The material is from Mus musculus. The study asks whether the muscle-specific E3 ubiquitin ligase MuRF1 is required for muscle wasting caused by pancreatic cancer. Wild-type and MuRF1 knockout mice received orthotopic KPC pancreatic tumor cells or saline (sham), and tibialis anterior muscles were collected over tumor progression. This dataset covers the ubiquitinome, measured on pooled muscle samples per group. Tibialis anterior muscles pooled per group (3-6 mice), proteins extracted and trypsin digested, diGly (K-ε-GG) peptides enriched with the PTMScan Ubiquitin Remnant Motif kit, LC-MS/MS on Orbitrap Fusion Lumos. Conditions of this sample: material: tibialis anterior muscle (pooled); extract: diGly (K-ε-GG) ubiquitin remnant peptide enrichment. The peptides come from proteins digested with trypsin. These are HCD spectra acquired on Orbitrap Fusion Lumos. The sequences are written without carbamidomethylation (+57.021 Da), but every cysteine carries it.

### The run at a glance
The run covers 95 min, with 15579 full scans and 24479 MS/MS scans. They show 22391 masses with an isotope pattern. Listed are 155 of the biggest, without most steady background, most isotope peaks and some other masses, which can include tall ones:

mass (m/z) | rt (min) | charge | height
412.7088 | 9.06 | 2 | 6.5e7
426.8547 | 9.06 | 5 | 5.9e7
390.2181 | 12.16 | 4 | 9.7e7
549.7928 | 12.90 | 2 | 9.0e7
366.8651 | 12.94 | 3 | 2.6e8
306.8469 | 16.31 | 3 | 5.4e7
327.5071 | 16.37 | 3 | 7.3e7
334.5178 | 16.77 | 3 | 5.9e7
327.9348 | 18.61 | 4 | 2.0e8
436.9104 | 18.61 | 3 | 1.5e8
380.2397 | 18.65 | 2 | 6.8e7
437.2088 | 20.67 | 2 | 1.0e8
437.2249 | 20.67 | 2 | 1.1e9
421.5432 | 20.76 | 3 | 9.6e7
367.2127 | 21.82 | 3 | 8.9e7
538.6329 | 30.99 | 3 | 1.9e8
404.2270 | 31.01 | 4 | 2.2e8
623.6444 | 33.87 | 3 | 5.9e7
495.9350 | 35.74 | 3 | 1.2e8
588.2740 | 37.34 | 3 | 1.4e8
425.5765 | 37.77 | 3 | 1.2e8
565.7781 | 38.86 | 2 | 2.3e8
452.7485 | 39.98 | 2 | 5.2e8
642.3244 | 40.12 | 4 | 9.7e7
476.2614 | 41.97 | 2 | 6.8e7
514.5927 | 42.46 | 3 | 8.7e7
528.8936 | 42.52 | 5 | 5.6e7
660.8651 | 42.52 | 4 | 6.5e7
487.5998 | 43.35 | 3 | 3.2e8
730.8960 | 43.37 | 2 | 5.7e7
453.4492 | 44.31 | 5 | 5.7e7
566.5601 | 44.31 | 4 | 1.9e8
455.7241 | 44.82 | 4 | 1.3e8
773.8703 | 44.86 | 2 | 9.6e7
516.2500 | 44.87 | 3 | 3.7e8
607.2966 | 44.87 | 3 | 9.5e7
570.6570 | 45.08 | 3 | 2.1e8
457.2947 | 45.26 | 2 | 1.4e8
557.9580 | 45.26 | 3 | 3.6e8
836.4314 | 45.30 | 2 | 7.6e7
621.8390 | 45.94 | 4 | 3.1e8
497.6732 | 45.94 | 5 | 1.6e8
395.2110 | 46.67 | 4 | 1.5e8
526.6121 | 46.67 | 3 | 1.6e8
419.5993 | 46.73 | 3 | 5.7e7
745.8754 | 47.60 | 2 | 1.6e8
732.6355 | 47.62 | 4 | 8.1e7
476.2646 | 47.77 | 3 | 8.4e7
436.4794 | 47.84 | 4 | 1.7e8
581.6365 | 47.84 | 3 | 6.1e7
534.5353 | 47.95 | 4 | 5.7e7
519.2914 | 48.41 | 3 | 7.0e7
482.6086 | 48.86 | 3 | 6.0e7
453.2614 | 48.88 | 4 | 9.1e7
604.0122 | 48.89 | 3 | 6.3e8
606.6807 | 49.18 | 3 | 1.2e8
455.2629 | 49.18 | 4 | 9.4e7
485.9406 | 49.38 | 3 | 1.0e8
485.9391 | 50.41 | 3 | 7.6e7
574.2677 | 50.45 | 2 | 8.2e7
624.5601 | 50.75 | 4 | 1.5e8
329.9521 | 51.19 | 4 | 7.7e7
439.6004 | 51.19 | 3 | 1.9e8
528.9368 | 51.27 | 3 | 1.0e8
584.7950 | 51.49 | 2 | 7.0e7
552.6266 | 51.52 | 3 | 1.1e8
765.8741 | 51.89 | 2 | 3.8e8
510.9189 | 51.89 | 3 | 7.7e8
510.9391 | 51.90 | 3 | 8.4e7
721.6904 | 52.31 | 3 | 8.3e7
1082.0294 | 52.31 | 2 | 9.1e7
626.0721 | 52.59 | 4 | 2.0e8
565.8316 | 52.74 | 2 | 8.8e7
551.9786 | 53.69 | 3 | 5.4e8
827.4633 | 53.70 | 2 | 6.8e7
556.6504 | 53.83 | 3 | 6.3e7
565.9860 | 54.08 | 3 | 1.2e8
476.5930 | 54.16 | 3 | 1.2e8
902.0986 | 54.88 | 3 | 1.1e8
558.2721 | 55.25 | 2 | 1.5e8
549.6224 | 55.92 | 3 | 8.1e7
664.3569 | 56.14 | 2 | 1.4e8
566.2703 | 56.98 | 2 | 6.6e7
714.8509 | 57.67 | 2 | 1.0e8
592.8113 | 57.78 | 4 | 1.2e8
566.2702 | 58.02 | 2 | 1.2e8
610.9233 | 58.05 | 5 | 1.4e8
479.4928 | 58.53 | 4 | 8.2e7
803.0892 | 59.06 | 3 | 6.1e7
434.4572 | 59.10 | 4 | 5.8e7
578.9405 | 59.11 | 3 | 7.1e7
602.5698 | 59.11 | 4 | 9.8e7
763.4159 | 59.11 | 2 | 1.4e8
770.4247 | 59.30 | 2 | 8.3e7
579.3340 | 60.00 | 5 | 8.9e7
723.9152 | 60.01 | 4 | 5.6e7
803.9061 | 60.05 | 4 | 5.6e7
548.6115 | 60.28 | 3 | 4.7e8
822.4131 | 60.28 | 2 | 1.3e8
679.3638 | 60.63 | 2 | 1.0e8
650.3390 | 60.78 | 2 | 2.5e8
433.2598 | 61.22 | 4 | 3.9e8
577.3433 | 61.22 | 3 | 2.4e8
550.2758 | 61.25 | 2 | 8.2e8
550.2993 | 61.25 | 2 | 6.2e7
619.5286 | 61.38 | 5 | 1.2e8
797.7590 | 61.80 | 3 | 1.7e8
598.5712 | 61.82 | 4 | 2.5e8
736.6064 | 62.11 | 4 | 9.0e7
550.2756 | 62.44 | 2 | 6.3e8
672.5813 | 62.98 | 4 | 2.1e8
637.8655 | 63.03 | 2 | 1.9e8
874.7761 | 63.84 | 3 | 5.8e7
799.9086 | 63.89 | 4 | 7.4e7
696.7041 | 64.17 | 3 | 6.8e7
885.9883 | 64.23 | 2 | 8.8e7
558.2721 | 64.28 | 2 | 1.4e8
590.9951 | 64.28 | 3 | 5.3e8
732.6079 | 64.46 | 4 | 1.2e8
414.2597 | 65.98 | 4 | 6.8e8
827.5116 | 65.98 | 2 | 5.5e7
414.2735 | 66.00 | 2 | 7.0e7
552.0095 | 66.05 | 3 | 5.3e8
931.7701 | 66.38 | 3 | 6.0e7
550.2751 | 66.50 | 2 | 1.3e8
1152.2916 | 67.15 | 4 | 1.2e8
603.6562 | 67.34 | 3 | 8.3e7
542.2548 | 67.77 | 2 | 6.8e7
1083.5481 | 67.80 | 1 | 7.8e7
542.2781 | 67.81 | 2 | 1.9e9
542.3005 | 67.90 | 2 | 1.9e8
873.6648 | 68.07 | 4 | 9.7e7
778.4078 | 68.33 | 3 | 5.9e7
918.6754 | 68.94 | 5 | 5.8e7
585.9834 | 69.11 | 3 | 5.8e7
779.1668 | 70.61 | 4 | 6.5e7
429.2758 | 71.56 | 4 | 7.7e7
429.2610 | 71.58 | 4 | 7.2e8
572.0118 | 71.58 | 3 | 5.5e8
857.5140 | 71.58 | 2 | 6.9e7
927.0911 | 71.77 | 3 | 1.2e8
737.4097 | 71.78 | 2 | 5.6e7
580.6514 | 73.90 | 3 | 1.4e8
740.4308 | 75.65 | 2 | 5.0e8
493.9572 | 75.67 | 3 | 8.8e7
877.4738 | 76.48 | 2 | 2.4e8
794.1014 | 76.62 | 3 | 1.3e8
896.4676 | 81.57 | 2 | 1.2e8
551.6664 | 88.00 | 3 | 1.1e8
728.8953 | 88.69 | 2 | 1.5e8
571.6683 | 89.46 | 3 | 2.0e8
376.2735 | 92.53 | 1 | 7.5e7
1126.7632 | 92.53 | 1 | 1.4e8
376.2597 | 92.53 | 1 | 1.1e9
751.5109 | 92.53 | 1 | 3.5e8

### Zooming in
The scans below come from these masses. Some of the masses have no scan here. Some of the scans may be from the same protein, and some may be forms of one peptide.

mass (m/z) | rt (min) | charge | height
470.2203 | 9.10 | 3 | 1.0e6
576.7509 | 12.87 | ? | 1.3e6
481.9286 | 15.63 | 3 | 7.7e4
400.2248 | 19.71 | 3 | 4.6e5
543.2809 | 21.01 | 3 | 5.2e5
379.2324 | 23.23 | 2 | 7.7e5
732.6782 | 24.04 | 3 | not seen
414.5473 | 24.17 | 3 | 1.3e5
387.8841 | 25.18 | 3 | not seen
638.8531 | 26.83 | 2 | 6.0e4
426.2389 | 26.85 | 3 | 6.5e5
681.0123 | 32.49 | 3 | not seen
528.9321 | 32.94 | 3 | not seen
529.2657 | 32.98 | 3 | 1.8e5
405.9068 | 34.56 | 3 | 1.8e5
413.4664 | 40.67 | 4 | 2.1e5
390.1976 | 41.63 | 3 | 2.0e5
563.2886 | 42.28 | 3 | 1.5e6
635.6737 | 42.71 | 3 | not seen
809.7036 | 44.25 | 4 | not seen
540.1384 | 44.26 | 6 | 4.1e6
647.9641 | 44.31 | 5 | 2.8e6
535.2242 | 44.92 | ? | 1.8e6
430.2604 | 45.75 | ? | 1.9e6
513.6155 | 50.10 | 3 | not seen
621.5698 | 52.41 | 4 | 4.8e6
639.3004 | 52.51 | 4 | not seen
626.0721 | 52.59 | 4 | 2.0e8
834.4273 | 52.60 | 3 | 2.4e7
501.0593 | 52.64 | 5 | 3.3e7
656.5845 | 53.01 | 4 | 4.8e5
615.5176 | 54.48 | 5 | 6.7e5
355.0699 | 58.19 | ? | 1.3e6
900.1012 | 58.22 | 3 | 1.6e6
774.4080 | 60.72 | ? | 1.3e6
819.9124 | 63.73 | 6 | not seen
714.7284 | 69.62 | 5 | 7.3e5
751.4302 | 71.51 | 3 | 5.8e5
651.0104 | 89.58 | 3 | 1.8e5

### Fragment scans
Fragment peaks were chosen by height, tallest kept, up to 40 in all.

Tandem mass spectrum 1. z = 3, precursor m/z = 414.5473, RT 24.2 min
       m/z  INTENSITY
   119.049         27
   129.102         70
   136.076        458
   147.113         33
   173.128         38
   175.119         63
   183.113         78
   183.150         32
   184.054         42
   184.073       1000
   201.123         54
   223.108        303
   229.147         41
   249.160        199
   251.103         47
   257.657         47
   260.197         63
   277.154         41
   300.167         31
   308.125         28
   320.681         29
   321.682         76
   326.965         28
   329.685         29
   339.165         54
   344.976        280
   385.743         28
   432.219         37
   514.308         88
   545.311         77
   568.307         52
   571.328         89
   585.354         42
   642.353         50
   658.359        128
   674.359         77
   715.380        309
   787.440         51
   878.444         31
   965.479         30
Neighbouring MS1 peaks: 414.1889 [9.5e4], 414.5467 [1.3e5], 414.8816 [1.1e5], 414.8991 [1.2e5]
Peak assignments:
ion	m/z
Y immonium	136.076
y1	175.119
a2	249.160
y3(2+)	257.657
b2	277.154
int SYG	308.125
y5-18(2+)	320.681
y5(2+)	329.685
y3	514.308
y4	571.328
y5	658.359
y6	715.380
y7	878.444
y8	965.479
Putative peptide: YLSYGSGPK(gg)R [almost certain, 99%]
Source protein: Ubiquitin carboxyl-terminal hydrolase 25 (Usp25, P57080)

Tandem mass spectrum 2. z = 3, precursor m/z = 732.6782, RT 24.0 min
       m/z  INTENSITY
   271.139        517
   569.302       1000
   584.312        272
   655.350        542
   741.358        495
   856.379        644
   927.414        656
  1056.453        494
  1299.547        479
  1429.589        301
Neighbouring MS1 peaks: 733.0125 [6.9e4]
Peak assignments:
ion	m/z
int AAQ	271.139
y5	569.302
b5	584.312
b6	655.350
y7	741.358
y8	856.379
y9	927.414
y10	1056.453
y13	1299.547
Putative peptide: AK(gg)AAQALEGGEEADGDPTHSK [highly likely, 90%]
Source protein: Sodium channel protein type 4 subunit alpha (Scn4a, Q9ER60)

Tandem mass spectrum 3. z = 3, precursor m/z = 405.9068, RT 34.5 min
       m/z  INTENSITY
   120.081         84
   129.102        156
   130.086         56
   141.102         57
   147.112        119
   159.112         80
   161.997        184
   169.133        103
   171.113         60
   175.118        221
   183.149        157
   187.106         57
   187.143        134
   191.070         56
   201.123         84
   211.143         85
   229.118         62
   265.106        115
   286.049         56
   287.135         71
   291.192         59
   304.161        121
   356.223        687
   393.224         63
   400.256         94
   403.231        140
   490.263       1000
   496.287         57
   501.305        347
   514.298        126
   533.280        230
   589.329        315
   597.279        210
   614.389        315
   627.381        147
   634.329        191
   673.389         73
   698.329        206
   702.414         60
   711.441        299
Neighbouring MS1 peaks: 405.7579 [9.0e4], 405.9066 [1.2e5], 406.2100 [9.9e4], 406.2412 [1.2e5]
Peak assignments:
ion	m/z
b2	171.113
y1	175.118
y2-17	287.135
y2	304.161
y3	403.231
y4	490.263
b4-18	496.287
b4	514.298
y5	589.329
b5	627.381
y6	702.414
Putative peptide: LGTK(gg)IVSVER [almost certain, 99%]
Source protein: Caveolae-associated protein 2 (Cavin2, Q63918)

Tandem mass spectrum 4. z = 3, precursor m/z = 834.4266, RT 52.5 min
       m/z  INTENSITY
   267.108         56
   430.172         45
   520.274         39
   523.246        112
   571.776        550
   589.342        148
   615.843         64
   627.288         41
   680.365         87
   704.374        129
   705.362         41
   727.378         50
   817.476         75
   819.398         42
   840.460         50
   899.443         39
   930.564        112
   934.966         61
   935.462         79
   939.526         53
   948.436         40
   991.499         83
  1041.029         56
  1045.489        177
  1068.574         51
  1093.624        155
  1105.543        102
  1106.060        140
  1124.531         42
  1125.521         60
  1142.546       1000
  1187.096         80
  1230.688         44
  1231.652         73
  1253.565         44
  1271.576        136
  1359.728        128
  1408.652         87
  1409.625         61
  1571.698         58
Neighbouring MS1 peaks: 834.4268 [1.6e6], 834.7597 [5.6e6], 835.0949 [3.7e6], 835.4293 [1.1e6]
Peak assignments:
ion	m/z
int HE	267.108
int YHE	430.172
b4	520.274
y9(2+)	523.246
y10(2+)	571.776
y5	589.342
b10(2+)	615.843
y11-18(2+)	627.288
b11(2+)	680.365
y6	704.374
b7	817.476
y7	819.398
b15(2+)	899.443
b8	930.564
y16(2+)	934.966
y16(2+)+i	935.462
y8	948.436
y17(2+)	991.499
y18(2+)	1041.029
y9	1045.489
b9	1093.624
y19(2+)	1105.543
y10-18	1124.531
y10-17	1125.521
y10	1142.546
y20(2+)	1187.096
b10	1230.688
y11-18	1253.565
y11	1271.576
b11	1359.728
y12	1408.652
y13	1571.698
Putative peptide: KYEVLALLYHEPPEDDKASQR [almost certain, 99%]
Source protein: Calsequestrin-1 (Casq1, O09165)

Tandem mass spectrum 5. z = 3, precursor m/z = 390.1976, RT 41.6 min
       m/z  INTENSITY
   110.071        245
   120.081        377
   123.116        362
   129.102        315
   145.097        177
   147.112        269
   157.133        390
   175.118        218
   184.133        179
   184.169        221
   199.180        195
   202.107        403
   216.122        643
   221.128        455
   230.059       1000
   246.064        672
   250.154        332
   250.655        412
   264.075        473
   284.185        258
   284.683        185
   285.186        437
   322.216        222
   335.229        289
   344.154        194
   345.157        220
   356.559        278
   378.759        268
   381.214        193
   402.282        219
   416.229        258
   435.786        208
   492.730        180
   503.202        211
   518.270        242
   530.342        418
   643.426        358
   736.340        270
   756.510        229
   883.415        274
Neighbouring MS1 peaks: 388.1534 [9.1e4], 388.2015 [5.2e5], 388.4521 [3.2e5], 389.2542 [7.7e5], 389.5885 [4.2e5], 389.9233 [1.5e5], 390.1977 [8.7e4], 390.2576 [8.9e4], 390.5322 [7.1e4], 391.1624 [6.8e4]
Peak assignments:
ion	m/z
H immonium	110.071
F immonium	120.081
y1-18	129.102
y1	147.112
a2	157.133
y3	381.214
y7(2+)	492.730
y4	518.270
y5	736.340
y6	883.415
Putative peptide: LATFW(diox)HYAK [more likely than not, 75%]
Source protein: ATP synthase F(0) complex subunit g, mitochondrial (Atp5mg, Q9CPQ8), if the peptide is right

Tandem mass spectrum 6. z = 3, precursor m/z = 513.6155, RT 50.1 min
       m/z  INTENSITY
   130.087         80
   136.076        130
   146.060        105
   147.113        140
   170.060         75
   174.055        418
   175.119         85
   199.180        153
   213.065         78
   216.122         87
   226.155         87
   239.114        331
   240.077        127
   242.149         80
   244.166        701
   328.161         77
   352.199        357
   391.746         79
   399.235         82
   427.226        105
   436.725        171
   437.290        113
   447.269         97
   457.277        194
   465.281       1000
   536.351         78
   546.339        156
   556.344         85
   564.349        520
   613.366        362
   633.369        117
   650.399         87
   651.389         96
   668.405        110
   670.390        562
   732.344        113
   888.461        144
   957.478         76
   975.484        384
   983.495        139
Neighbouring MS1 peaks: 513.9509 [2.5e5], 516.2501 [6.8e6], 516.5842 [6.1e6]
Peak assignments:
ion	m/z
y1-17	130.087
y1	147.113
y2-18	226.155
b2	239.114
y2	244.166
int GGVN	328.161
b3	352.199
a4	437.290
b4-18	447.269
y4	457.277
b4	465.281
a5	536.351
b5-18	546.339
y5	556.344
b5	564.349
y6	613.366
b6-18	633.369
b6	651.389
y7	670.390
y8	888.461
y9-18	957.478
y9	975.484
b9	983.495
Putative peptide: HTIIVSW(diox)GGVNVPK [highly likely, 90%]
Source protein: Filamin-C (Flnc, Q8VHX6)

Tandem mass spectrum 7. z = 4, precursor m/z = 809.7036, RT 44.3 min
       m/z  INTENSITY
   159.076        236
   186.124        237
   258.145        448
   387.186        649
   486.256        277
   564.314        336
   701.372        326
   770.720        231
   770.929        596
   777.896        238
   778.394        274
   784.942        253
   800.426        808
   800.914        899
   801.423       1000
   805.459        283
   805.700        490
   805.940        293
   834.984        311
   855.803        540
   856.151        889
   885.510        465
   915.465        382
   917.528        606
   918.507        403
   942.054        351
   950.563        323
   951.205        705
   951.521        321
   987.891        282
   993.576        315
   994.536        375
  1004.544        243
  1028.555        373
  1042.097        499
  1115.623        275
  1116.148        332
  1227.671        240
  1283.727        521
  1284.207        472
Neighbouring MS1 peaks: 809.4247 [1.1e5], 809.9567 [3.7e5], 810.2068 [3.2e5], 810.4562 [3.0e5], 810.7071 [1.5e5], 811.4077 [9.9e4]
Peak assignments:
ion	m/z
b2	159.076
int GK	186.124
b3	258.145
b4	387.186
b5	486.256
y6	564.314
y7	701.372
y16(2+)	770.929
y8	800.426
prec-17(4+)	805.459
y17(2+)	834.984
y25(3+)	855.803
y18(2+)	885.510
y9	915.465
y27(3+)	917.528
y19(2+)	942.054
y29(3+)	993.576
y10	1028.555
y21(2+)	1042.097
y22(2+)	1115.623
y12	1227.671
Putative peptide: TGVEVGKPTHFTVLTKGAGKAKLDVHFAGAAK [almost certain, 99%]
Source protein: Filamin-C (Flnc, Q8VHX6)

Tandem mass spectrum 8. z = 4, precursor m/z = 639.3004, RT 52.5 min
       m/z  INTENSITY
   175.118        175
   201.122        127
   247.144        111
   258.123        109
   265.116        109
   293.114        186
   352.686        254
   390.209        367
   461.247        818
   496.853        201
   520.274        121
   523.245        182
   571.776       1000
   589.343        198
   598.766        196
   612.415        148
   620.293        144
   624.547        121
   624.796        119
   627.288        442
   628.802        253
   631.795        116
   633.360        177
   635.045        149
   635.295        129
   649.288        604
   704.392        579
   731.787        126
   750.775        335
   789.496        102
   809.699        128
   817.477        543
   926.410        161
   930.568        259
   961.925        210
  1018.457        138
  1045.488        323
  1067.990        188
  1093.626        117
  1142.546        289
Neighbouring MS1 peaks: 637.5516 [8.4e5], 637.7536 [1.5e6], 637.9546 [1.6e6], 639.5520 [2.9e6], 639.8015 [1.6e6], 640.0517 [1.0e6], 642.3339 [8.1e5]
Against scan 4, the neutral mass is about 52.91 Da heavier. The peaks in common include that scan's b7, b8, b9, y5, y9, y9(2+), y10 and y10(2+).
Peak assignments:
ion	m/z
y1	175.118
int YE-28	265.116
int YE	293.114
y6(2+)	352.686
y3	390.209
y4	461.247
b4	520.274
y9(2+)	523.245
y10(2+)	571.776
y5	589.343
b5	633.360
prec-17(4+)	635.045
prec-17(4+)+i	635.295
b6	704.392
b7	817.477
b8	930.568
y9	1045.488
b9	1093.626
y10	1142.546
Putative peptide: KYEVLALLYHEPPEDDKASQR plus an iron(III) ion in place of three protons (+52.911 Da), site not determined [highly likely, 90%]
Source protein: Calsequestrin-1 (Casq1, O09165)

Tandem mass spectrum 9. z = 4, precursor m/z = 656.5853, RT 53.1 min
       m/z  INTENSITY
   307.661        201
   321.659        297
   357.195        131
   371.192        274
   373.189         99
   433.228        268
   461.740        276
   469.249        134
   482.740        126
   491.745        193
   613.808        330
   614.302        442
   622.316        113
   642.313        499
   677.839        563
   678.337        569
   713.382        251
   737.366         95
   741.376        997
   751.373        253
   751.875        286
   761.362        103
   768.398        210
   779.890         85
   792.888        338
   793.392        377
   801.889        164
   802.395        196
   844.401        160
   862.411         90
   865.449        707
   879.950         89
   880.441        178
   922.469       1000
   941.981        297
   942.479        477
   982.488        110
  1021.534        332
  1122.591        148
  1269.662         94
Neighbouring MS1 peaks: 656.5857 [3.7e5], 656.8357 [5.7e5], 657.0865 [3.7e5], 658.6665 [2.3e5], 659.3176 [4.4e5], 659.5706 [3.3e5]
Peak assignments:
ion	m/z
b5(2+)	321.659
b6(2+)	371.192
int PFQ	373.189
y9(2+)	433.228
y10(2+)	461.740
y5	469.249
b9-18(2+)	482.740
b9(2+)	491.745
b11(2+)	613.808
b5	642.313
b12(2+)	677.839
b12(2+)+i	678.337
a6	713.382
b6	741.376
b13(2+)	751.373
b13(2+)+i	751.875
y8	768.398
b14-18(2+)	792.888
b14-17(2+)	793.392
b14(2+)	801.889
b14(2+)+i	802.395
y9	865.449
b16(2+)	879.950
y10	922.469
y19(2+)	941.981
y19(2+)+i	942.479
b9	982.488
y11	1021.534
y12	1122.591
y13	1269.662
Putative peptide: YRGQHVPGSPFQFTVGPLGEGGAHK [highly likely, 90%]
Source protein: Filamin-C (Flnc, Q8VHX6)

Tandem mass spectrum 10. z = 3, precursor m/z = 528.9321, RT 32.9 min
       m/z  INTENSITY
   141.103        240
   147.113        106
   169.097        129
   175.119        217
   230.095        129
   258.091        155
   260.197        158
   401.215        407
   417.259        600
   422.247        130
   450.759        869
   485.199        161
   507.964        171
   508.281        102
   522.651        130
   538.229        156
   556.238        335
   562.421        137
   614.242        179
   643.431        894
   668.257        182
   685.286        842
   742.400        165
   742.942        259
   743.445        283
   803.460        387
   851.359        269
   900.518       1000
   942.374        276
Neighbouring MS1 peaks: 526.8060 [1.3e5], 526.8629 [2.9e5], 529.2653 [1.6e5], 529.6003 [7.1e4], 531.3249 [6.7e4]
Peak assignments:
ion	m/z
a2	141.103
b2	169.097
y1	175.119
int PC-28	230.095
int PC	258.091
y2	417.259
y6(2+)	450.759
int PSGNE	485.199
b6-18	538.229
b6	556.238
int PSGNEE	614.242
y4	643.431
b7-17	668.257
b7	685.286
y5	803.460
y6	900.518
b9	942.374
Putative peptide: APSGNEEPCLLK(gg)R [almost certain, 99%]
Source protein: Filamin-C (Flnc, Q8VHX6)

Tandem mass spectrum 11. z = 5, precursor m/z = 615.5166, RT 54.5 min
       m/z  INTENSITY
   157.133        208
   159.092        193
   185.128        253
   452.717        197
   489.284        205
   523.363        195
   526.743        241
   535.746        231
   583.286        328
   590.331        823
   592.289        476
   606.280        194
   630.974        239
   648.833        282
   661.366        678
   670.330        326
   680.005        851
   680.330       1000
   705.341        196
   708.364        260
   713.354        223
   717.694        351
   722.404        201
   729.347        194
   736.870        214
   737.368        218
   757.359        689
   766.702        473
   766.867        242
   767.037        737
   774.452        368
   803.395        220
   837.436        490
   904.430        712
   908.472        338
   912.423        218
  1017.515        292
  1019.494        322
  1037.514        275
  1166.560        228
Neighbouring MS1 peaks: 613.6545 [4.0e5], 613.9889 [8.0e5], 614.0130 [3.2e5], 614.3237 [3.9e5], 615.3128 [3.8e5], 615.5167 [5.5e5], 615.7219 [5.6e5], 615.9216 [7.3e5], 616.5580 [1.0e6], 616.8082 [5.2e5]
Peak assignments:
ion	m/z
a2	157.133
b2	185.128
y8(2+)	452.717
b5	523.363
y6	670.330
y13(2+)	736.870
y13(2+)+i	737.368
y7	757.359
y8	904.430
y9	1017.515
Putative peptide: LAKPLPYTESSK(gg)TAPMQVLFSGEATHR [more likely than not, 80%]; else LAK(gg)PLPYTESSKTAPMQVLFSGEATHR [less likely, 5%]
Same sequence; the site is what is uncertain.
Source protein: Spermine oxidase (Smox, Q99K82)
Further peaks fit a co-eluting peptide: NKHGETSASASLLEEADYEALVK (4+, m/z 616.31): y7 837.436, y8 908.472, b9 912.423, y9 1037.514, y10 1166.560

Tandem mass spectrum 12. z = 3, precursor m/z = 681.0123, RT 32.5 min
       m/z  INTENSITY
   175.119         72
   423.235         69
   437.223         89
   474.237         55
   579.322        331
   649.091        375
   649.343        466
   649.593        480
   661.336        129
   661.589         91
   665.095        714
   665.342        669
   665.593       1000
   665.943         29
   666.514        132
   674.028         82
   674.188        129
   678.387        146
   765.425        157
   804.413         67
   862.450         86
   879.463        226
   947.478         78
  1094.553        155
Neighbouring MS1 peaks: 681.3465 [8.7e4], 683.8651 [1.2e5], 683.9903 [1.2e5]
Peak assignments:
ion	m/z
y1	175.119
y3	423.235
b3	437.223
b8(2+)	474.237
y5	579.322
y6	678.387
y7	765.425
y8-17	862.450
y8	879.463
b8	947.478
y10	1094.553
Putative peptide: HGK(gg)PVNAESQNSVGVFTR [highly likely, 90%]
Source protein: Spermine oxidase (Smox, Q99K82)

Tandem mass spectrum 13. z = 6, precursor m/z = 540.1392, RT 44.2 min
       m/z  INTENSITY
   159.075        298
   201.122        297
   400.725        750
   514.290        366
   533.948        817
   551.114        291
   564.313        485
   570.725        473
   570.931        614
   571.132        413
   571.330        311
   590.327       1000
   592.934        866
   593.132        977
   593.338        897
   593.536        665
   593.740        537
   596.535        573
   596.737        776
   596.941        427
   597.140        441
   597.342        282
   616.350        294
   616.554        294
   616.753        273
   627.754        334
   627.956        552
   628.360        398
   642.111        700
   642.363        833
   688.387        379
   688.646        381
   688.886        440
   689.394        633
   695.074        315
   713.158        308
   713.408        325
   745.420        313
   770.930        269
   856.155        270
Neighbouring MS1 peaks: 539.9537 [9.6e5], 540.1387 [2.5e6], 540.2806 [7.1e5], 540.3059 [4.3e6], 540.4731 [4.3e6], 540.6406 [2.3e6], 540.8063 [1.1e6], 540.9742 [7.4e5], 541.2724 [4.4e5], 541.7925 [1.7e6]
Same neutral mass as scan 7, in a different charge state and at about the same time. Shared peaks include that scan's b2, y6 and y16(2+).
Peak assignments:
ion	m/z
b2	159.075
y2-17	201.122
y8(2+)	400.725
y16(3+)	514.290
y6	564.313
y19(3+)	628.360
y21(3+)	695.074
y16(2+)	770.930
Putative peptide: TGVEVGKPTHFTVLTKGAGKAKLDVHFAGAAK [about even, 60%]
Source protein: Filamin-C (Flnc, Q8VHX6), if the peptide is right

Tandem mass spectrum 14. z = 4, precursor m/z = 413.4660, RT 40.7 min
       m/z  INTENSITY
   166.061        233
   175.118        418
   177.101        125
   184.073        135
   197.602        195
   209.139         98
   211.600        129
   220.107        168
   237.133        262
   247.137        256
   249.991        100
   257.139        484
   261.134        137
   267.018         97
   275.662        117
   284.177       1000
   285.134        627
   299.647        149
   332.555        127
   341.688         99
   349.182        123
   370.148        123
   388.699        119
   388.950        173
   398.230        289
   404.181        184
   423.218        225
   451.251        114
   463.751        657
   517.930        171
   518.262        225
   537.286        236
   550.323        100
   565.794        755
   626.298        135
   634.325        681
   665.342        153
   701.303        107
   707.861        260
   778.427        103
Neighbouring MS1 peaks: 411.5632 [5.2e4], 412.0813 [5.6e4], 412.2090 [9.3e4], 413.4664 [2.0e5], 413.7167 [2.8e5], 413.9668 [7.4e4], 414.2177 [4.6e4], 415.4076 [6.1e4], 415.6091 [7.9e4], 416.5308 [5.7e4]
Peak assignments:
ion	m/z
y1	175.118
a2	209.139
b2	237.133
int HF-28	257.139
b4(2+)	261.134
y4-17(2+)	275.662
y4(2+)	284.177
int HF	285.134
y5(2+)	341.688
y12(4+)	388.699
y12(4+)+i	388.950
y6(2+)	398.230
y10(3+)	423.218
y3-17	451.251
y7(2+)	463.751
y12(3+)	517.930
y12(3+)+i	518.262
y8(2+)	537.286
y4-17	550.323
y9(2+)	565.794
y10(2+)	634.325
y5-17	665.342
y11(2+)	707.861
y6-17	778.427
Putative peptide: VHFHGFMLDVHRR [almost certain, 99%]
Source protein: AFG1-like ATPase (Afg1l, Q3V384)

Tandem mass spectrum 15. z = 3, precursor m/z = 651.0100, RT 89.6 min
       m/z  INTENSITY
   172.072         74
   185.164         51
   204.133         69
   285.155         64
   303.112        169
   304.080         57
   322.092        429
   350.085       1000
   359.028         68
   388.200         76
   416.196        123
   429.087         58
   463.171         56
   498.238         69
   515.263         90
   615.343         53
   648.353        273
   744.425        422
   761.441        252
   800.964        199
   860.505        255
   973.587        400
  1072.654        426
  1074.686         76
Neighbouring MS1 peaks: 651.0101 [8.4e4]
Peak assignments: nothing assigned
Putative peptide: not identified

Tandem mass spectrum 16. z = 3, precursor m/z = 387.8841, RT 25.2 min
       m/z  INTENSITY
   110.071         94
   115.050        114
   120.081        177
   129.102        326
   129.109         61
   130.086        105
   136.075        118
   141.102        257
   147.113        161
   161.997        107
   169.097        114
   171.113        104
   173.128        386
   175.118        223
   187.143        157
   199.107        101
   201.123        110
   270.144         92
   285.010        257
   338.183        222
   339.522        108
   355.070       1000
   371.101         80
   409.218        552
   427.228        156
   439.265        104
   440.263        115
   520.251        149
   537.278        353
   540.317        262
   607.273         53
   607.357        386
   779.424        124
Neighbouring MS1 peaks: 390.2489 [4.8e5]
Peak assignments:
ion	m/z
Y immonium	136.075
a2	141.102
b2	169.097
y1	175.118
b3	270.144
y2	338.183
y3	409.218
y4-17	520.251
y4	537.278
b5-18	607.357
y5	779.424
Putative peptide: APTLK(gg)QAYR [almost certain, 99%]
Source protein: Large neutral amino acids transporter small subunit 3 (Slc43a1, Q8BSM7)

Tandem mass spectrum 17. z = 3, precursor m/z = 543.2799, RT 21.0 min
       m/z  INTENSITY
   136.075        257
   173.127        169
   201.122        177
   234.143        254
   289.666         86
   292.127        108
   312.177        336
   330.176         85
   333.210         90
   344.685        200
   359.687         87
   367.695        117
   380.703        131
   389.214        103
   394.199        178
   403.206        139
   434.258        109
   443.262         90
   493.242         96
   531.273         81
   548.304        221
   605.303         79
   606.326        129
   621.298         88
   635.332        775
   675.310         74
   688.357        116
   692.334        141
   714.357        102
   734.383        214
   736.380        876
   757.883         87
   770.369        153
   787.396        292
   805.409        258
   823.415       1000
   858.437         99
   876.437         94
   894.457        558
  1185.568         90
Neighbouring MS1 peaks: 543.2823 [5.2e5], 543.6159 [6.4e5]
Peak assignments:
ion	m/z
Y immonium	136.075
a2	173.127
b2	201.122
y2	234.143
int YQ	292.127
int SK(gg)	330.176
y3	333.210
y7-18(2+)	359.687
b5(2+)	367.695
b6(2+)	403.206
y4	434.258
b3	443.262
int SK(gg)Y	493.242
y5-17	531.273
y5	548.304
int K(gg)YQA	605.303
b4	606.326
int SK(gg)YQ	621.298
y6	635.332
y12(2+)	714.357
b5	734.383
y7	736.380
y13(2+)	757.883
b6-18	787.396
b6	805.409
y8	823.415
y9-18	876.437
y9	894.457
y11	1185.568
Putative peptide: LSK(gg)YQASTSNTVSK [almost certain, 99%]
Source protein: Caveolae-associated protein 2 (Cavin2, Q63918)

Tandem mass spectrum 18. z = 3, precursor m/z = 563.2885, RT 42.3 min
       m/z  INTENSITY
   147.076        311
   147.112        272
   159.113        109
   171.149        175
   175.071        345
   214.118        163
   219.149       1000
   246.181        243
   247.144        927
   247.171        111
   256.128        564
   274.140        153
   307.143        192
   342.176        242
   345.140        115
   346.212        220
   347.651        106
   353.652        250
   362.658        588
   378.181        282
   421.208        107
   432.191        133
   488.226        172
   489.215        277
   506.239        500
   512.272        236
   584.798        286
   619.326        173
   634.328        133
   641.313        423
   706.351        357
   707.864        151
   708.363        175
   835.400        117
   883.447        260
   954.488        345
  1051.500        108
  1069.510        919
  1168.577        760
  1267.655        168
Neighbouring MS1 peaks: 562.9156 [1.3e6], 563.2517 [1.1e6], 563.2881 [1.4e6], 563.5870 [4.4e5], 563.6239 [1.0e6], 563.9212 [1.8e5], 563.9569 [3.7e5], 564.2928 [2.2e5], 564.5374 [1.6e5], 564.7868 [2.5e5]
Peak assignments: nothing assigned
Putative peptide: no confident match

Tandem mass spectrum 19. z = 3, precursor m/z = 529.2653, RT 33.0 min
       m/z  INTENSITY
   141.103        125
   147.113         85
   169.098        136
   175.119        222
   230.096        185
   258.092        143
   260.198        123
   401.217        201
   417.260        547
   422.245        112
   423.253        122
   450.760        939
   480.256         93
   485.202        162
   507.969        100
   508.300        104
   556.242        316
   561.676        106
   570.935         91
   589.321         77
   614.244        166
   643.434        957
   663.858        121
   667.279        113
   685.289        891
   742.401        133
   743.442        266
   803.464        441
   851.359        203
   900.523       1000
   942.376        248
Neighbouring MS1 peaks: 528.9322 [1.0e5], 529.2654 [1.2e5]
Peak assignments:
ion	m/z
a2	141.103
b2	169.098
y1	175.119
int PC-28	230.096
int PC	258.092
y2	417.260
y6(2+)	450.760
int PSGNE	485.202
b6	556.242
int PSGNEE	614.244
y4	643.434
b7-18	667.279
b7	685.289
y5	803.464
y6	900.523
b9	942.376
Putative peptide: APSGNEEPCLLK(gg)R with an M+1 precursor [almost certain, 99%]
Source protein: Filamin-C (Flnc, Q8VHX6)

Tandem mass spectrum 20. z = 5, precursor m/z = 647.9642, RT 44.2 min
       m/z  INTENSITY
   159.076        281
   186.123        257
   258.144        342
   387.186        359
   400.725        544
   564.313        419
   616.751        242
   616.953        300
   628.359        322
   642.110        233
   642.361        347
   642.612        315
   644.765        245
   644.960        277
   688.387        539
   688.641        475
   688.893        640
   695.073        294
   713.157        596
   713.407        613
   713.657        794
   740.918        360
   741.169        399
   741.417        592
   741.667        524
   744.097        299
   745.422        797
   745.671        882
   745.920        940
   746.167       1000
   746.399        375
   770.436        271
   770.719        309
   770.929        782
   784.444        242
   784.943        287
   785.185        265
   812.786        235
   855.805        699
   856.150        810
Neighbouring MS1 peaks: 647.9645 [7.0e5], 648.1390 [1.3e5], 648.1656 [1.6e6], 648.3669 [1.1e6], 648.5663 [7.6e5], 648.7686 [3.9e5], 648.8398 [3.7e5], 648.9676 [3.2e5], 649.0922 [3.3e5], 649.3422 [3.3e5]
The same neutral mass as scan 7, in a different charge state and at about the same time. Shared peaks include scan 7's b2, b3, b4, y6, y16(2+) and y25(3+).
Peak assignments:
ion	m/z
b2	159.076
b3	258.144
b4	387.186
y8(2+)	400.725
y6	564.313
y19(3+)	628.359
y21(3+)	695.073
y22(3+)	744.097
y16(2+)	770.929
b24(3+)	812.786
y25(3+)	855.805
Putative peptide: TGVEVGKPTHFTVLTKGAGKAKLDVHFAGAAK [highly likely, 90%]
Source protein: Filamin-C (Flnc, Q8VHX6)

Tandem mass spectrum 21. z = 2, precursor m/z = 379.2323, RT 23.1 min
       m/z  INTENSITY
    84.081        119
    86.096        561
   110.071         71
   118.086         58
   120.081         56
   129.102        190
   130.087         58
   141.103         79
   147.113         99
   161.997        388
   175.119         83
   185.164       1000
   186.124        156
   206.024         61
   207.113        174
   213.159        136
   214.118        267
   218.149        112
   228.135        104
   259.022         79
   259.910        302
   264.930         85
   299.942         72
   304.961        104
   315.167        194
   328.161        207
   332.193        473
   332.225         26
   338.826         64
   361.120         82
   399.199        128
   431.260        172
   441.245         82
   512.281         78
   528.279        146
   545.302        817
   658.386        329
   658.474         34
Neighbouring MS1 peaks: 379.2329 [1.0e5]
Peak assignments:
ion	m/z
K-17 immonium	84.081
L/I immonium	86.096
y1-18	129.102
y1-17	130.087
y1	147.113
a2	185.164
int NV-28	186.124
b2	213.159
int NV	214.118
y2	218.149
int IN	228.135
y3-17	315.167
int NVN	328.161
y3	332.193
int NVNA	399.199
y4	431.260
int INVN	441.245
y5-17	528.279
y5	545.302
y6	658.386
Putative peptide: VINVNAK [almost certain, 99%]
Source protein: Calsequestrin-1 (Casq1, O09165)

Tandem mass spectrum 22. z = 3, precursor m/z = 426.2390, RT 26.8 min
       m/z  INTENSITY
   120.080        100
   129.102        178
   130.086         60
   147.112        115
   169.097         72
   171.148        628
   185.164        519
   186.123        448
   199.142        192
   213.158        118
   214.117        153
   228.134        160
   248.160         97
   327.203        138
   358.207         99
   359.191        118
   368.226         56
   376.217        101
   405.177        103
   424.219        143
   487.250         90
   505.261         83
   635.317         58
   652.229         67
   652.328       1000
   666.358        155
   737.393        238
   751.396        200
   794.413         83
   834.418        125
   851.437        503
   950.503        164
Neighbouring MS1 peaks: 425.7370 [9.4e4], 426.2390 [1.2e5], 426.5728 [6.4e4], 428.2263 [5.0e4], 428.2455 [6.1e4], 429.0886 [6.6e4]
Compared with scan 21, this peptide measures about 519.25 Da heavier. Shared peaks include that scan's b2 and y1. Moved by the same mass: scan 21's y2 to 737.393 (y5 here), y3 to 851.437 (y6 here), y4 to 950.503 (y7 here).
Peak assignments:
ion	m/z
y1-18	129.102
y1-17	130.086
y1	147.112
a2	185.164
b2	213.158
b3	327.203
y3	424.219
y4	666.358
y5	737.393
y6	851.437
y7	950.503
Putative peptide: VINVNAK(gg)NYK [almost certain, 99%]
Source protein: Calsequestrin-1 (Casq1, O09165)
Further peaks fit a co-eluting peptide: VVFEQTK (2+, m/z 425.74): b2 199.142, y2 248.160, y3 376.217, y4 505.261, y5 652.328, y6 751.396

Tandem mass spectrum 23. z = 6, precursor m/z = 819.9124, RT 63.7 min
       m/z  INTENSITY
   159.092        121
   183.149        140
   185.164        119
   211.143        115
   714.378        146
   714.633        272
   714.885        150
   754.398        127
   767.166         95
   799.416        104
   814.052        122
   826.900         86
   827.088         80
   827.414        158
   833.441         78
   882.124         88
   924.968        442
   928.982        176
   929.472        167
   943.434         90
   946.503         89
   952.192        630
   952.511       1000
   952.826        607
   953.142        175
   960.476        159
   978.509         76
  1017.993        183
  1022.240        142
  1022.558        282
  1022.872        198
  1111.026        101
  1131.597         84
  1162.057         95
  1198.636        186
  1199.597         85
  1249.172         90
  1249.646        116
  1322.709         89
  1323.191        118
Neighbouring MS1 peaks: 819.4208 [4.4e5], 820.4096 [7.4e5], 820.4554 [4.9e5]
Peak assignments: nothing assigned
Putative peptide: no reliable match

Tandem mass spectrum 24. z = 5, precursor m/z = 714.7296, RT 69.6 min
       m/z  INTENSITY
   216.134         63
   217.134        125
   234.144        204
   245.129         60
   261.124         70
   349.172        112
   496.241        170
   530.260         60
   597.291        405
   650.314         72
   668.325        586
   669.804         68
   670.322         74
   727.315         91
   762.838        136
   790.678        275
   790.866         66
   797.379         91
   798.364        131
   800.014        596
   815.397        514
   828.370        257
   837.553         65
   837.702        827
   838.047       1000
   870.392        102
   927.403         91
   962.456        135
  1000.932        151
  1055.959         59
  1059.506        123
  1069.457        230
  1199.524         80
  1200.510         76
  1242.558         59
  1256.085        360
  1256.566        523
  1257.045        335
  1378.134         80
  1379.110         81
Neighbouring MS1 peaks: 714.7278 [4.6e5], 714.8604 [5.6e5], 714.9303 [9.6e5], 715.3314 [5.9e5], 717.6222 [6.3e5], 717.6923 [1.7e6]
Peak assignments:
ion	m/z
b2	216.134
int PF-28	217.134
y2	234.144
int PF	245.129
int PY	261.124
y3	349.172
y4	496.241
y9(2+)	530.260
y5	597.291
y6-18	650.314
y6	668.325
b11(2+)	669.804
b12(2+)	727.315
b13(2+)	762.838
y7-18	797.379
b14(2+)	798.364
b20(3+)	800.014
y7	815.397
b21(3+)	837.702
b16(2+)	927.403
y8	962.456
b17(2+)	1000.932
y9	1059.506
b18(2+)	1069.457
b20(2+)	1199.524
b23(2+)	1378.134
Putative peptide: SKDSEHYKAYEDAAEEFHPYIPFFATFDSK [almost certain, 99%]
Source protein: Calsequestrin-1 (Casq1, O09165)

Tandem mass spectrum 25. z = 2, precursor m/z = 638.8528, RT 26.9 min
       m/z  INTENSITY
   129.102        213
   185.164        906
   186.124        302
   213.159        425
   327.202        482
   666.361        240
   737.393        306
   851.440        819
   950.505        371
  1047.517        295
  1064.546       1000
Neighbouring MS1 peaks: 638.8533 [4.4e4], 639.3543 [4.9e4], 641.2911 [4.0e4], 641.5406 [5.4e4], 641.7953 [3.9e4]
Same neutral mass as scan 22, at another charge and at about the same time. Recurring here: that scan's b2, b3, y4, y5, y6 and y7.
Peak assignments:
ion	m/z
y1-18	129.102
a2	185.164
b2	213.159
b3	327.202
y4	666.361
y5	737.393
y6	851.440
y7	950.505
y8-17	1047.517
y8	1064.546
Putative peptide: VINVNAK(gg)NYK [almost certain, 98%]
Source protein: Calsequestrin-1 (Casq1, O09165)

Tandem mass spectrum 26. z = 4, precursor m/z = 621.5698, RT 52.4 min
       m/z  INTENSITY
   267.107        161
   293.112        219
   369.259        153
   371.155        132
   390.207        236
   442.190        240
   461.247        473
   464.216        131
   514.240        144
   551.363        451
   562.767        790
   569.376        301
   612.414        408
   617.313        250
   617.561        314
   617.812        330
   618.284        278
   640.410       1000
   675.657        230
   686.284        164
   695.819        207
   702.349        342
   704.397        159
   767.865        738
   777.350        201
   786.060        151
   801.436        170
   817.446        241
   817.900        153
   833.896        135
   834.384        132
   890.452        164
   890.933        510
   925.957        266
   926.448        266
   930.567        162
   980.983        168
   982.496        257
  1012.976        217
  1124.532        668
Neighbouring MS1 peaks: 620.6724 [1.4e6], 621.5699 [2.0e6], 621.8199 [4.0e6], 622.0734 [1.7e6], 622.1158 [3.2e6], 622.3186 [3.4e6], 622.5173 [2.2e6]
Peak assignments:
ion	m/z
y3	390.207
y4	461.247
y12(3+)	464.216
y9(2+)	514.240
y10(2+)	562.767
prec-17(4+)	617.313
prec-17(4+)+i	617.561
prec-17(4+)+2i	617.812
y11-18(2+)	618.284
y12(2+)	695.819
b6	704.397
y13(2+)	777.350
y14(2+)	833.896
b15(2+)	890.452
y16(2+)	925.957
b8	930.567
y17(2+)	982.496
y10	1124.532
Putative peptide: KYEVLALLYHEPPED(-h2o)DKASQR [about even, 40%]; else KYEVLALLYHEPPEDD(-h2o)KASQR [about even, 40%]; else KYEVLALLYHEPPE(-h2o)DDKASQR [less likely, 10%]
Same sequence; the site is what is uncertain.
Source protein: Calsequestrin-1 (Casq1, O09165)

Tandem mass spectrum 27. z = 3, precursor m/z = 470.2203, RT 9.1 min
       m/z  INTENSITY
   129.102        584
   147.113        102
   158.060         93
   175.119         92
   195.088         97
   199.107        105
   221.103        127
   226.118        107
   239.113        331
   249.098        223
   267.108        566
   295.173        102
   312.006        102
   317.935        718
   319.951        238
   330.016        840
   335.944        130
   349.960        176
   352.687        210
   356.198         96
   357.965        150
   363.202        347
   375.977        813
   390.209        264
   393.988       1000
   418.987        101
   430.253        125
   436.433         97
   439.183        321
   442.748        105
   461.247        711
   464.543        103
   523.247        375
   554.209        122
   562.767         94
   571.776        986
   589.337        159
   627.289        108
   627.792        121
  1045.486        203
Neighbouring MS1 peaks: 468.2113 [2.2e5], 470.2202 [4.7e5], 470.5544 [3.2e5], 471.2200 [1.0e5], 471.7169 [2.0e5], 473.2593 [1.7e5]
Against scan 4, the neutral mass is about 1092.62 Da lighter. The peaks in common include scan 4's y5, y9, y9(2+) and y10(2+). Moved by the same mass: scan 4's b11 to 267.108 (b2 here).
Peak assignments:
ion	m/z
y1	175.119
a2	239.113
b2-18	249.098
b2	267.108
y5(2+)	295.173
y6(2+)	352.687
y3	390.209
int PPED	439.183
y4	461.247
prec-17(3+)	464.543
y9(2+)	523.247
int PPEDD	554.209
y10-18(2+)	562.767
y10(2+)	571.776
y5	589.337
y11-18(2+)	627.289
y11-18(2+)+i	627.792
y9	1045.486
Putative peptide: HEPPEDDKASQR [almost certain, 99%]
Source protein: Calsequestrin-1 (Casq1, O09165)

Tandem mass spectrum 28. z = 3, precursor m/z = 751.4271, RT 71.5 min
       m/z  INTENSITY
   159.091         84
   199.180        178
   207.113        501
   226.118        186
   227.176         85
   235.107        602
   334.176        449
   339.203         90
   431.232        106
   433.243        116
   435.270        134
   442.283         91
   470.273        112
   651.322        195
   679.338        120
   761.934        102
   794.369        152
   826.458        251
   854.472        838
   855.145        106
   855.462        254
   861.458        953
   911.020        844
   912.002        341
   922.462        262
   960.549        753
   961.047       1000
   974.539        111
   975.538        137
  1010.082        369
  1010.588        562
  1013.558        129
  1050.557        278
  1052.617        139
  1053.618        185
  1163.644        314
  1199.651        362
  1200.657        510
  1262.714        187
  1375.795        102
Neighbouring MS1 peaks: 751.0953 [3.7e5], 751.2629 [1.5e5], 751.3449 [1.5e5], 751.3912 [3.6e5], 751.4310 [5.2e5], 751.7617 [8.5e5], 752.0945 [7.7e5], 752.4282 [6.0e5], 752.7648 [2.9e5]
Peak assignments:
ion	m/z
W immonium	159.091
a2	199.180
b2	227.176
int PQL	339.203
y7(2+)	431.232
a4	442.283
b4	470.273
y5	651.322
y13-18(2+)	761.934
y14-17(2+)	826.458
y7	861.458
y8	974.539
y16-18(2+)	975.538
b9	1052.617
b9+i	1053.618
y10	1199.651
y10+i	1200.657
Putative peptide: LLGWIQNKVPQLPITNFNR with an M+1 precursor [about even, 55%]; else LLGWIQN(deam)KVPQLPITNFNR [less likely, 15%]; else LLGWIQ(deam)NKVPQLPITNFNR [less likely, 10%]
Source protein: Filamin-C (Flnc, Q8VHX6), if the peptide is right

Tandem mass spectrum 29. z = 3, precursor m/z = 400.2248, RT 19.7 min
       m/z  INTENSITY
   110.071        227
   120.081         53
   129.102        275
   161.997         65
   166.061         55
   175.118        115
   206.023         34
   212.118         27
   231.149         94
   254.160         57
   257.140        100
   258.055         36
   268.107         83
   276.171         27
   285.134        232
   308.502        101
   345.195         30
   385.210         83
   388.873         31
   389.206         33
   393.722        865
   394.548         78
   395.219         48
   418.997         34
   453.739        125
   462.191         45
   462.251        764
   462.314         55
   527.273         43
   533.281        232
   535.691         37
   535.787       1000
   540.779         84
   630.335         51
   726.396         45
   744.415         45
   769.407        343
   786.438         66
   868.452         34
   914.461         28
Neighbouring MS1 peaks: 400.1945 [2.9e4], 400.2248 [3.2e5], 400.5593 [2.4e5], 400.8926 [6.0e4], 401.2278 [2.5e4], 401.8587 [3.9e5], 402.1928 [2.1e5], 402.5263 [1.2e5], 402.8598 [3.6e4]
Peak assignments:
ion	m/z
H immonium	110.071
F immonium	120.081
y1	175.118
int PR	254.160
int FH-28	257.140
b2	276.171
int FH	285.134
y7(3+)	308.502
y5(2+)	345.195
y6-17(2+)	385.210
y6(2+)	393.722
prec-17(3+)	394.548
b3-18	395.219
y7-17(2+)	453.739
y7(2+)	462.251
y8-17(2+)	527.273
y4	533.281
y8(2+)	535.787
y6-17	769.407
y6	786.438
Putative peptide: KFHPRPNFR [almost certain, 99%]
Source protein: Filamin-C (Flnc, Q8VHX6)

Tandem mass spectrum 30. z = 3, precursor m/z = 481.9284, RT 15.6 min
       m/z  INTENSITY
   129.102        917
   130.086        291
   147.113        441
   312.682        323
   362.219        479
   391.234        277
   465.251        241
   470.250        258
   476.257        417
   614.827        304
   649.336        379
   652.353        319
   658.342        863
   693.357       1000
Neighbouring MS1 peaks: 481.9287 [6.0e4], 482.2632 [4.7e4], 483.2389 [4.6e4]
Peak assignments:
ion	m/z
y1-18	129.102
y1-17	130.086
y1	147.113
y3	391.234
prec-17(3+)	476.257
y10(2+)	614.827
b11(2+)	649.336
b5	652.353
y11(2+)	658.342
y6	693.357
Putative peptide: KSGK(gg)HVTNSPFK [almost certain, 99%]
Source protein: Filamin-C (Flnc, Q8VHX6)

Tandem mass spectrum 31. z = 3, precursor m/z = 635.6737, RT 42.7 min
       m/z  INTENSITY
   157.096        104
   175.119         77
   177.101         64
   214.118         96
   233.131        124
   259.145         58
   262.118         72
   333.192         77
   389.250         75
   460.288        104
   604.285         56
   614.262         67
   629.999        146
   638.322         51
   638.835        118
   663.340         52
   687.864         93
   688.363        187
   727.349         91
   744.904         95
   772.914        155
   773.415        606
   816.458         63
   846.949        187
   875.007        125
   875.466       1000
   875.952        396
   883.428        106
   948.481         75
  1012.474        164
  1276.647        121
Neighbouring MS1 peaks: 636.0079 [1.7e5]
Peak assignments:
ion	m/z
b2	157.096
b3	214.118
y2	389.250
y3	460.288
prec-17(3+)	629.999
b13(2+)	638.322
y12(2+)	687.864
y14(2+)	772.914
y7	816.458
Putative peptide: GVGFGLVDSEKDAAVAK(gg)K [highly likely, 90%]
Source protein: Calsequestrin-1 (Casq1, O09165)

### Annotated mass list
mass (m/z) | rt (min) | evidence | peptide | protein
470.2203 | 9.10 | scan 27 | HEPPEDDKASQR | Casq1
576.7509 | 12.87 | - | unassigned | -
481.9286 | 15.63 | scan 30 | KSGK(gg)HVTNSPFK | Flnc
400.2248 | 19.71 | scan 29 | KFHPRPNFR | Flnc
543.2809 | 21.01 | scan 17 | LSK(gg)YQASTSNTVSK | Cavin2
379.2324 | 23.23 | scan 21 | VINVNAK | Casq1
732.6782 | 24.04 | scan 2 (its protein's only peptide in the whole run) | AK(gg)AAQALEGGEEADGDPTHSK | Scn4a (rests on one peptide)
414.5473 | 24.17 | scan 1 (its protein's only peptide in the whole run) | YLSYGSGPK(gg)R | Usp25 (rests on one peptide)
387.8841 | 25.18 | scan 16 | APTLK(gg)QAYR | Slc43a1
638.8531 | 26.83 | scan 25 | VINVNAK(gg)NYK | Casq1
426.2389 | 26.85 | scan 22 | VINVNAK(gg)NYK | Casq1
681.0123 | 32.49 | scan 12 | HGK(gg)PVNAESQNSVGVFTR | Smox
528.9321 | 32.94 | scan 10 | APSGNEEPCLLK(gg)R | Flnc
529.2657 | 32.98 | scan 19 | APSGNEEPCLLK(gg)R with an M+1 precursor | Flnc
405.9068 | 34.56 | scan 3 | LGTK(gg)IVSVER | Cavin2
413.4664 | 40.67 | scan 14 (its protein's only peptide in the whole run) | VHFHGFMLDVHRR | Afg1l (rests on one peptide)
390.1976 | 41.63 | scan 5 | LATFW(diox)HYAK (uncertain) | Atp5mg, if the peptide is right
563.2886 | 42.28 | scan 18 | unassigned | -
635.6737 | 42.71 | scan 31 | GVGFGLVDSEKDAAVAK(gg)K | Casq1
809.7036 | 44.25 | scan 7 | TGVEVGKPTHFTVLTKGAGKAKLDVHFAGAAK | Flnc
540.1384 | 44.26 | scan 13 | TGVEVGKPTHFTVLTKGAGKAKLDVHFAGAAK (uncertain) | Flnc, if the peptide is right
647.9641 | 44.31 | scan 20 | TGVEVGKPTHFTVLTKGAGKAKLDVHFAGAAK | Flnc
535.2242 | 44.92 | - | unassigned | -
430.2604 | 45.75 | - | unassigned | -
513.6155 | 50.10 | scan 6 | HTIIVSW(diox)GGVNVPK | Flnc
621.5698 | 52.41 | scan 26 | KYEVLALLYHEPPED(-h2o)DKASQR (site uncertain) | Casq1
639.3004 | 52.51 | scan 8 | KYEVLALLYHEPPEDDKASQR + an iron(III) ion in place of three protons (+52.911 Da) (site open) | Casq1
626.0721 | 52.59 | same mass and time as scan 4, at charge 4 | KYEVLALLYHEPPEDDKASQR | Casq1
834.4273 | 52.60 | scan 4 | KYEVLALLYHEPPEDDKASQR | Casq1
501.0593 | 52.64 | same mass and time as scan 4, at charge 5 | KYEVLALLYHEPPEDDKASQR | Casq1
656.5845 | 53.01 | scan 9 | YRGQHVPGSPFQFTVGPLGEGGAHK | Flnc
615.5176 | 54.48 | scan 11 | LAKPLPYTESSK(gg)TAPMQVLFSGEATHR (site uncertain) | Smox
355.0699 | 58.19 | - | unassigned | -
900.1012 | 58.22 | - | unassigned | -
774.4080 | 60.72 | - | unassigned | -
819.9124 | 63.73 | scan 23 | unassigned | -
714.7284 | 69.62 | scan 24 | SKDSEHYKAYEDAAEEFHPYIPFFATFDSK | Casq1
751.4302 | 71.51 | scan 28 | LLGWIQNKVPQLPITNFNR with an M+1 precursor (uncertain) | Flnc, if the peptide is right
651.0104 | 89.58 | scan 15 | unassigned | -

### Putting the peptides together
- Scans 3 and 17: 2 peptides of Caveolae-associated protein 2 (Cavin2, Q63918). These scans cover residues 100-113 and 258-267 of its 418 residues.
- Scans 4, 8, 21, 22, 24, 25, 26, 27 and 31: 6 peptides of Calsequestrin-1 (Casq1, O09165). These scans cover residues 49-58, 63-83, 103-120 and 188-217 of its 405 residues.
- Scans 6, 7, 9, 10, 19, 20, 29 and 30: 6 peptides of Filamin-C (Flnc, Q8VHX6). These scans cover residues 86-94, 739-752, 881-912, 1984-1996, 2020-2031 and 2293-2317 of its 2726 residues. Scans 13 and 28 may belong here too.
- Scans 11 and 12: 2 peptides of Spermine oxidase (Smox, Q99K82). These scans cover residues 156-173 and 497-523 of its 555 residues.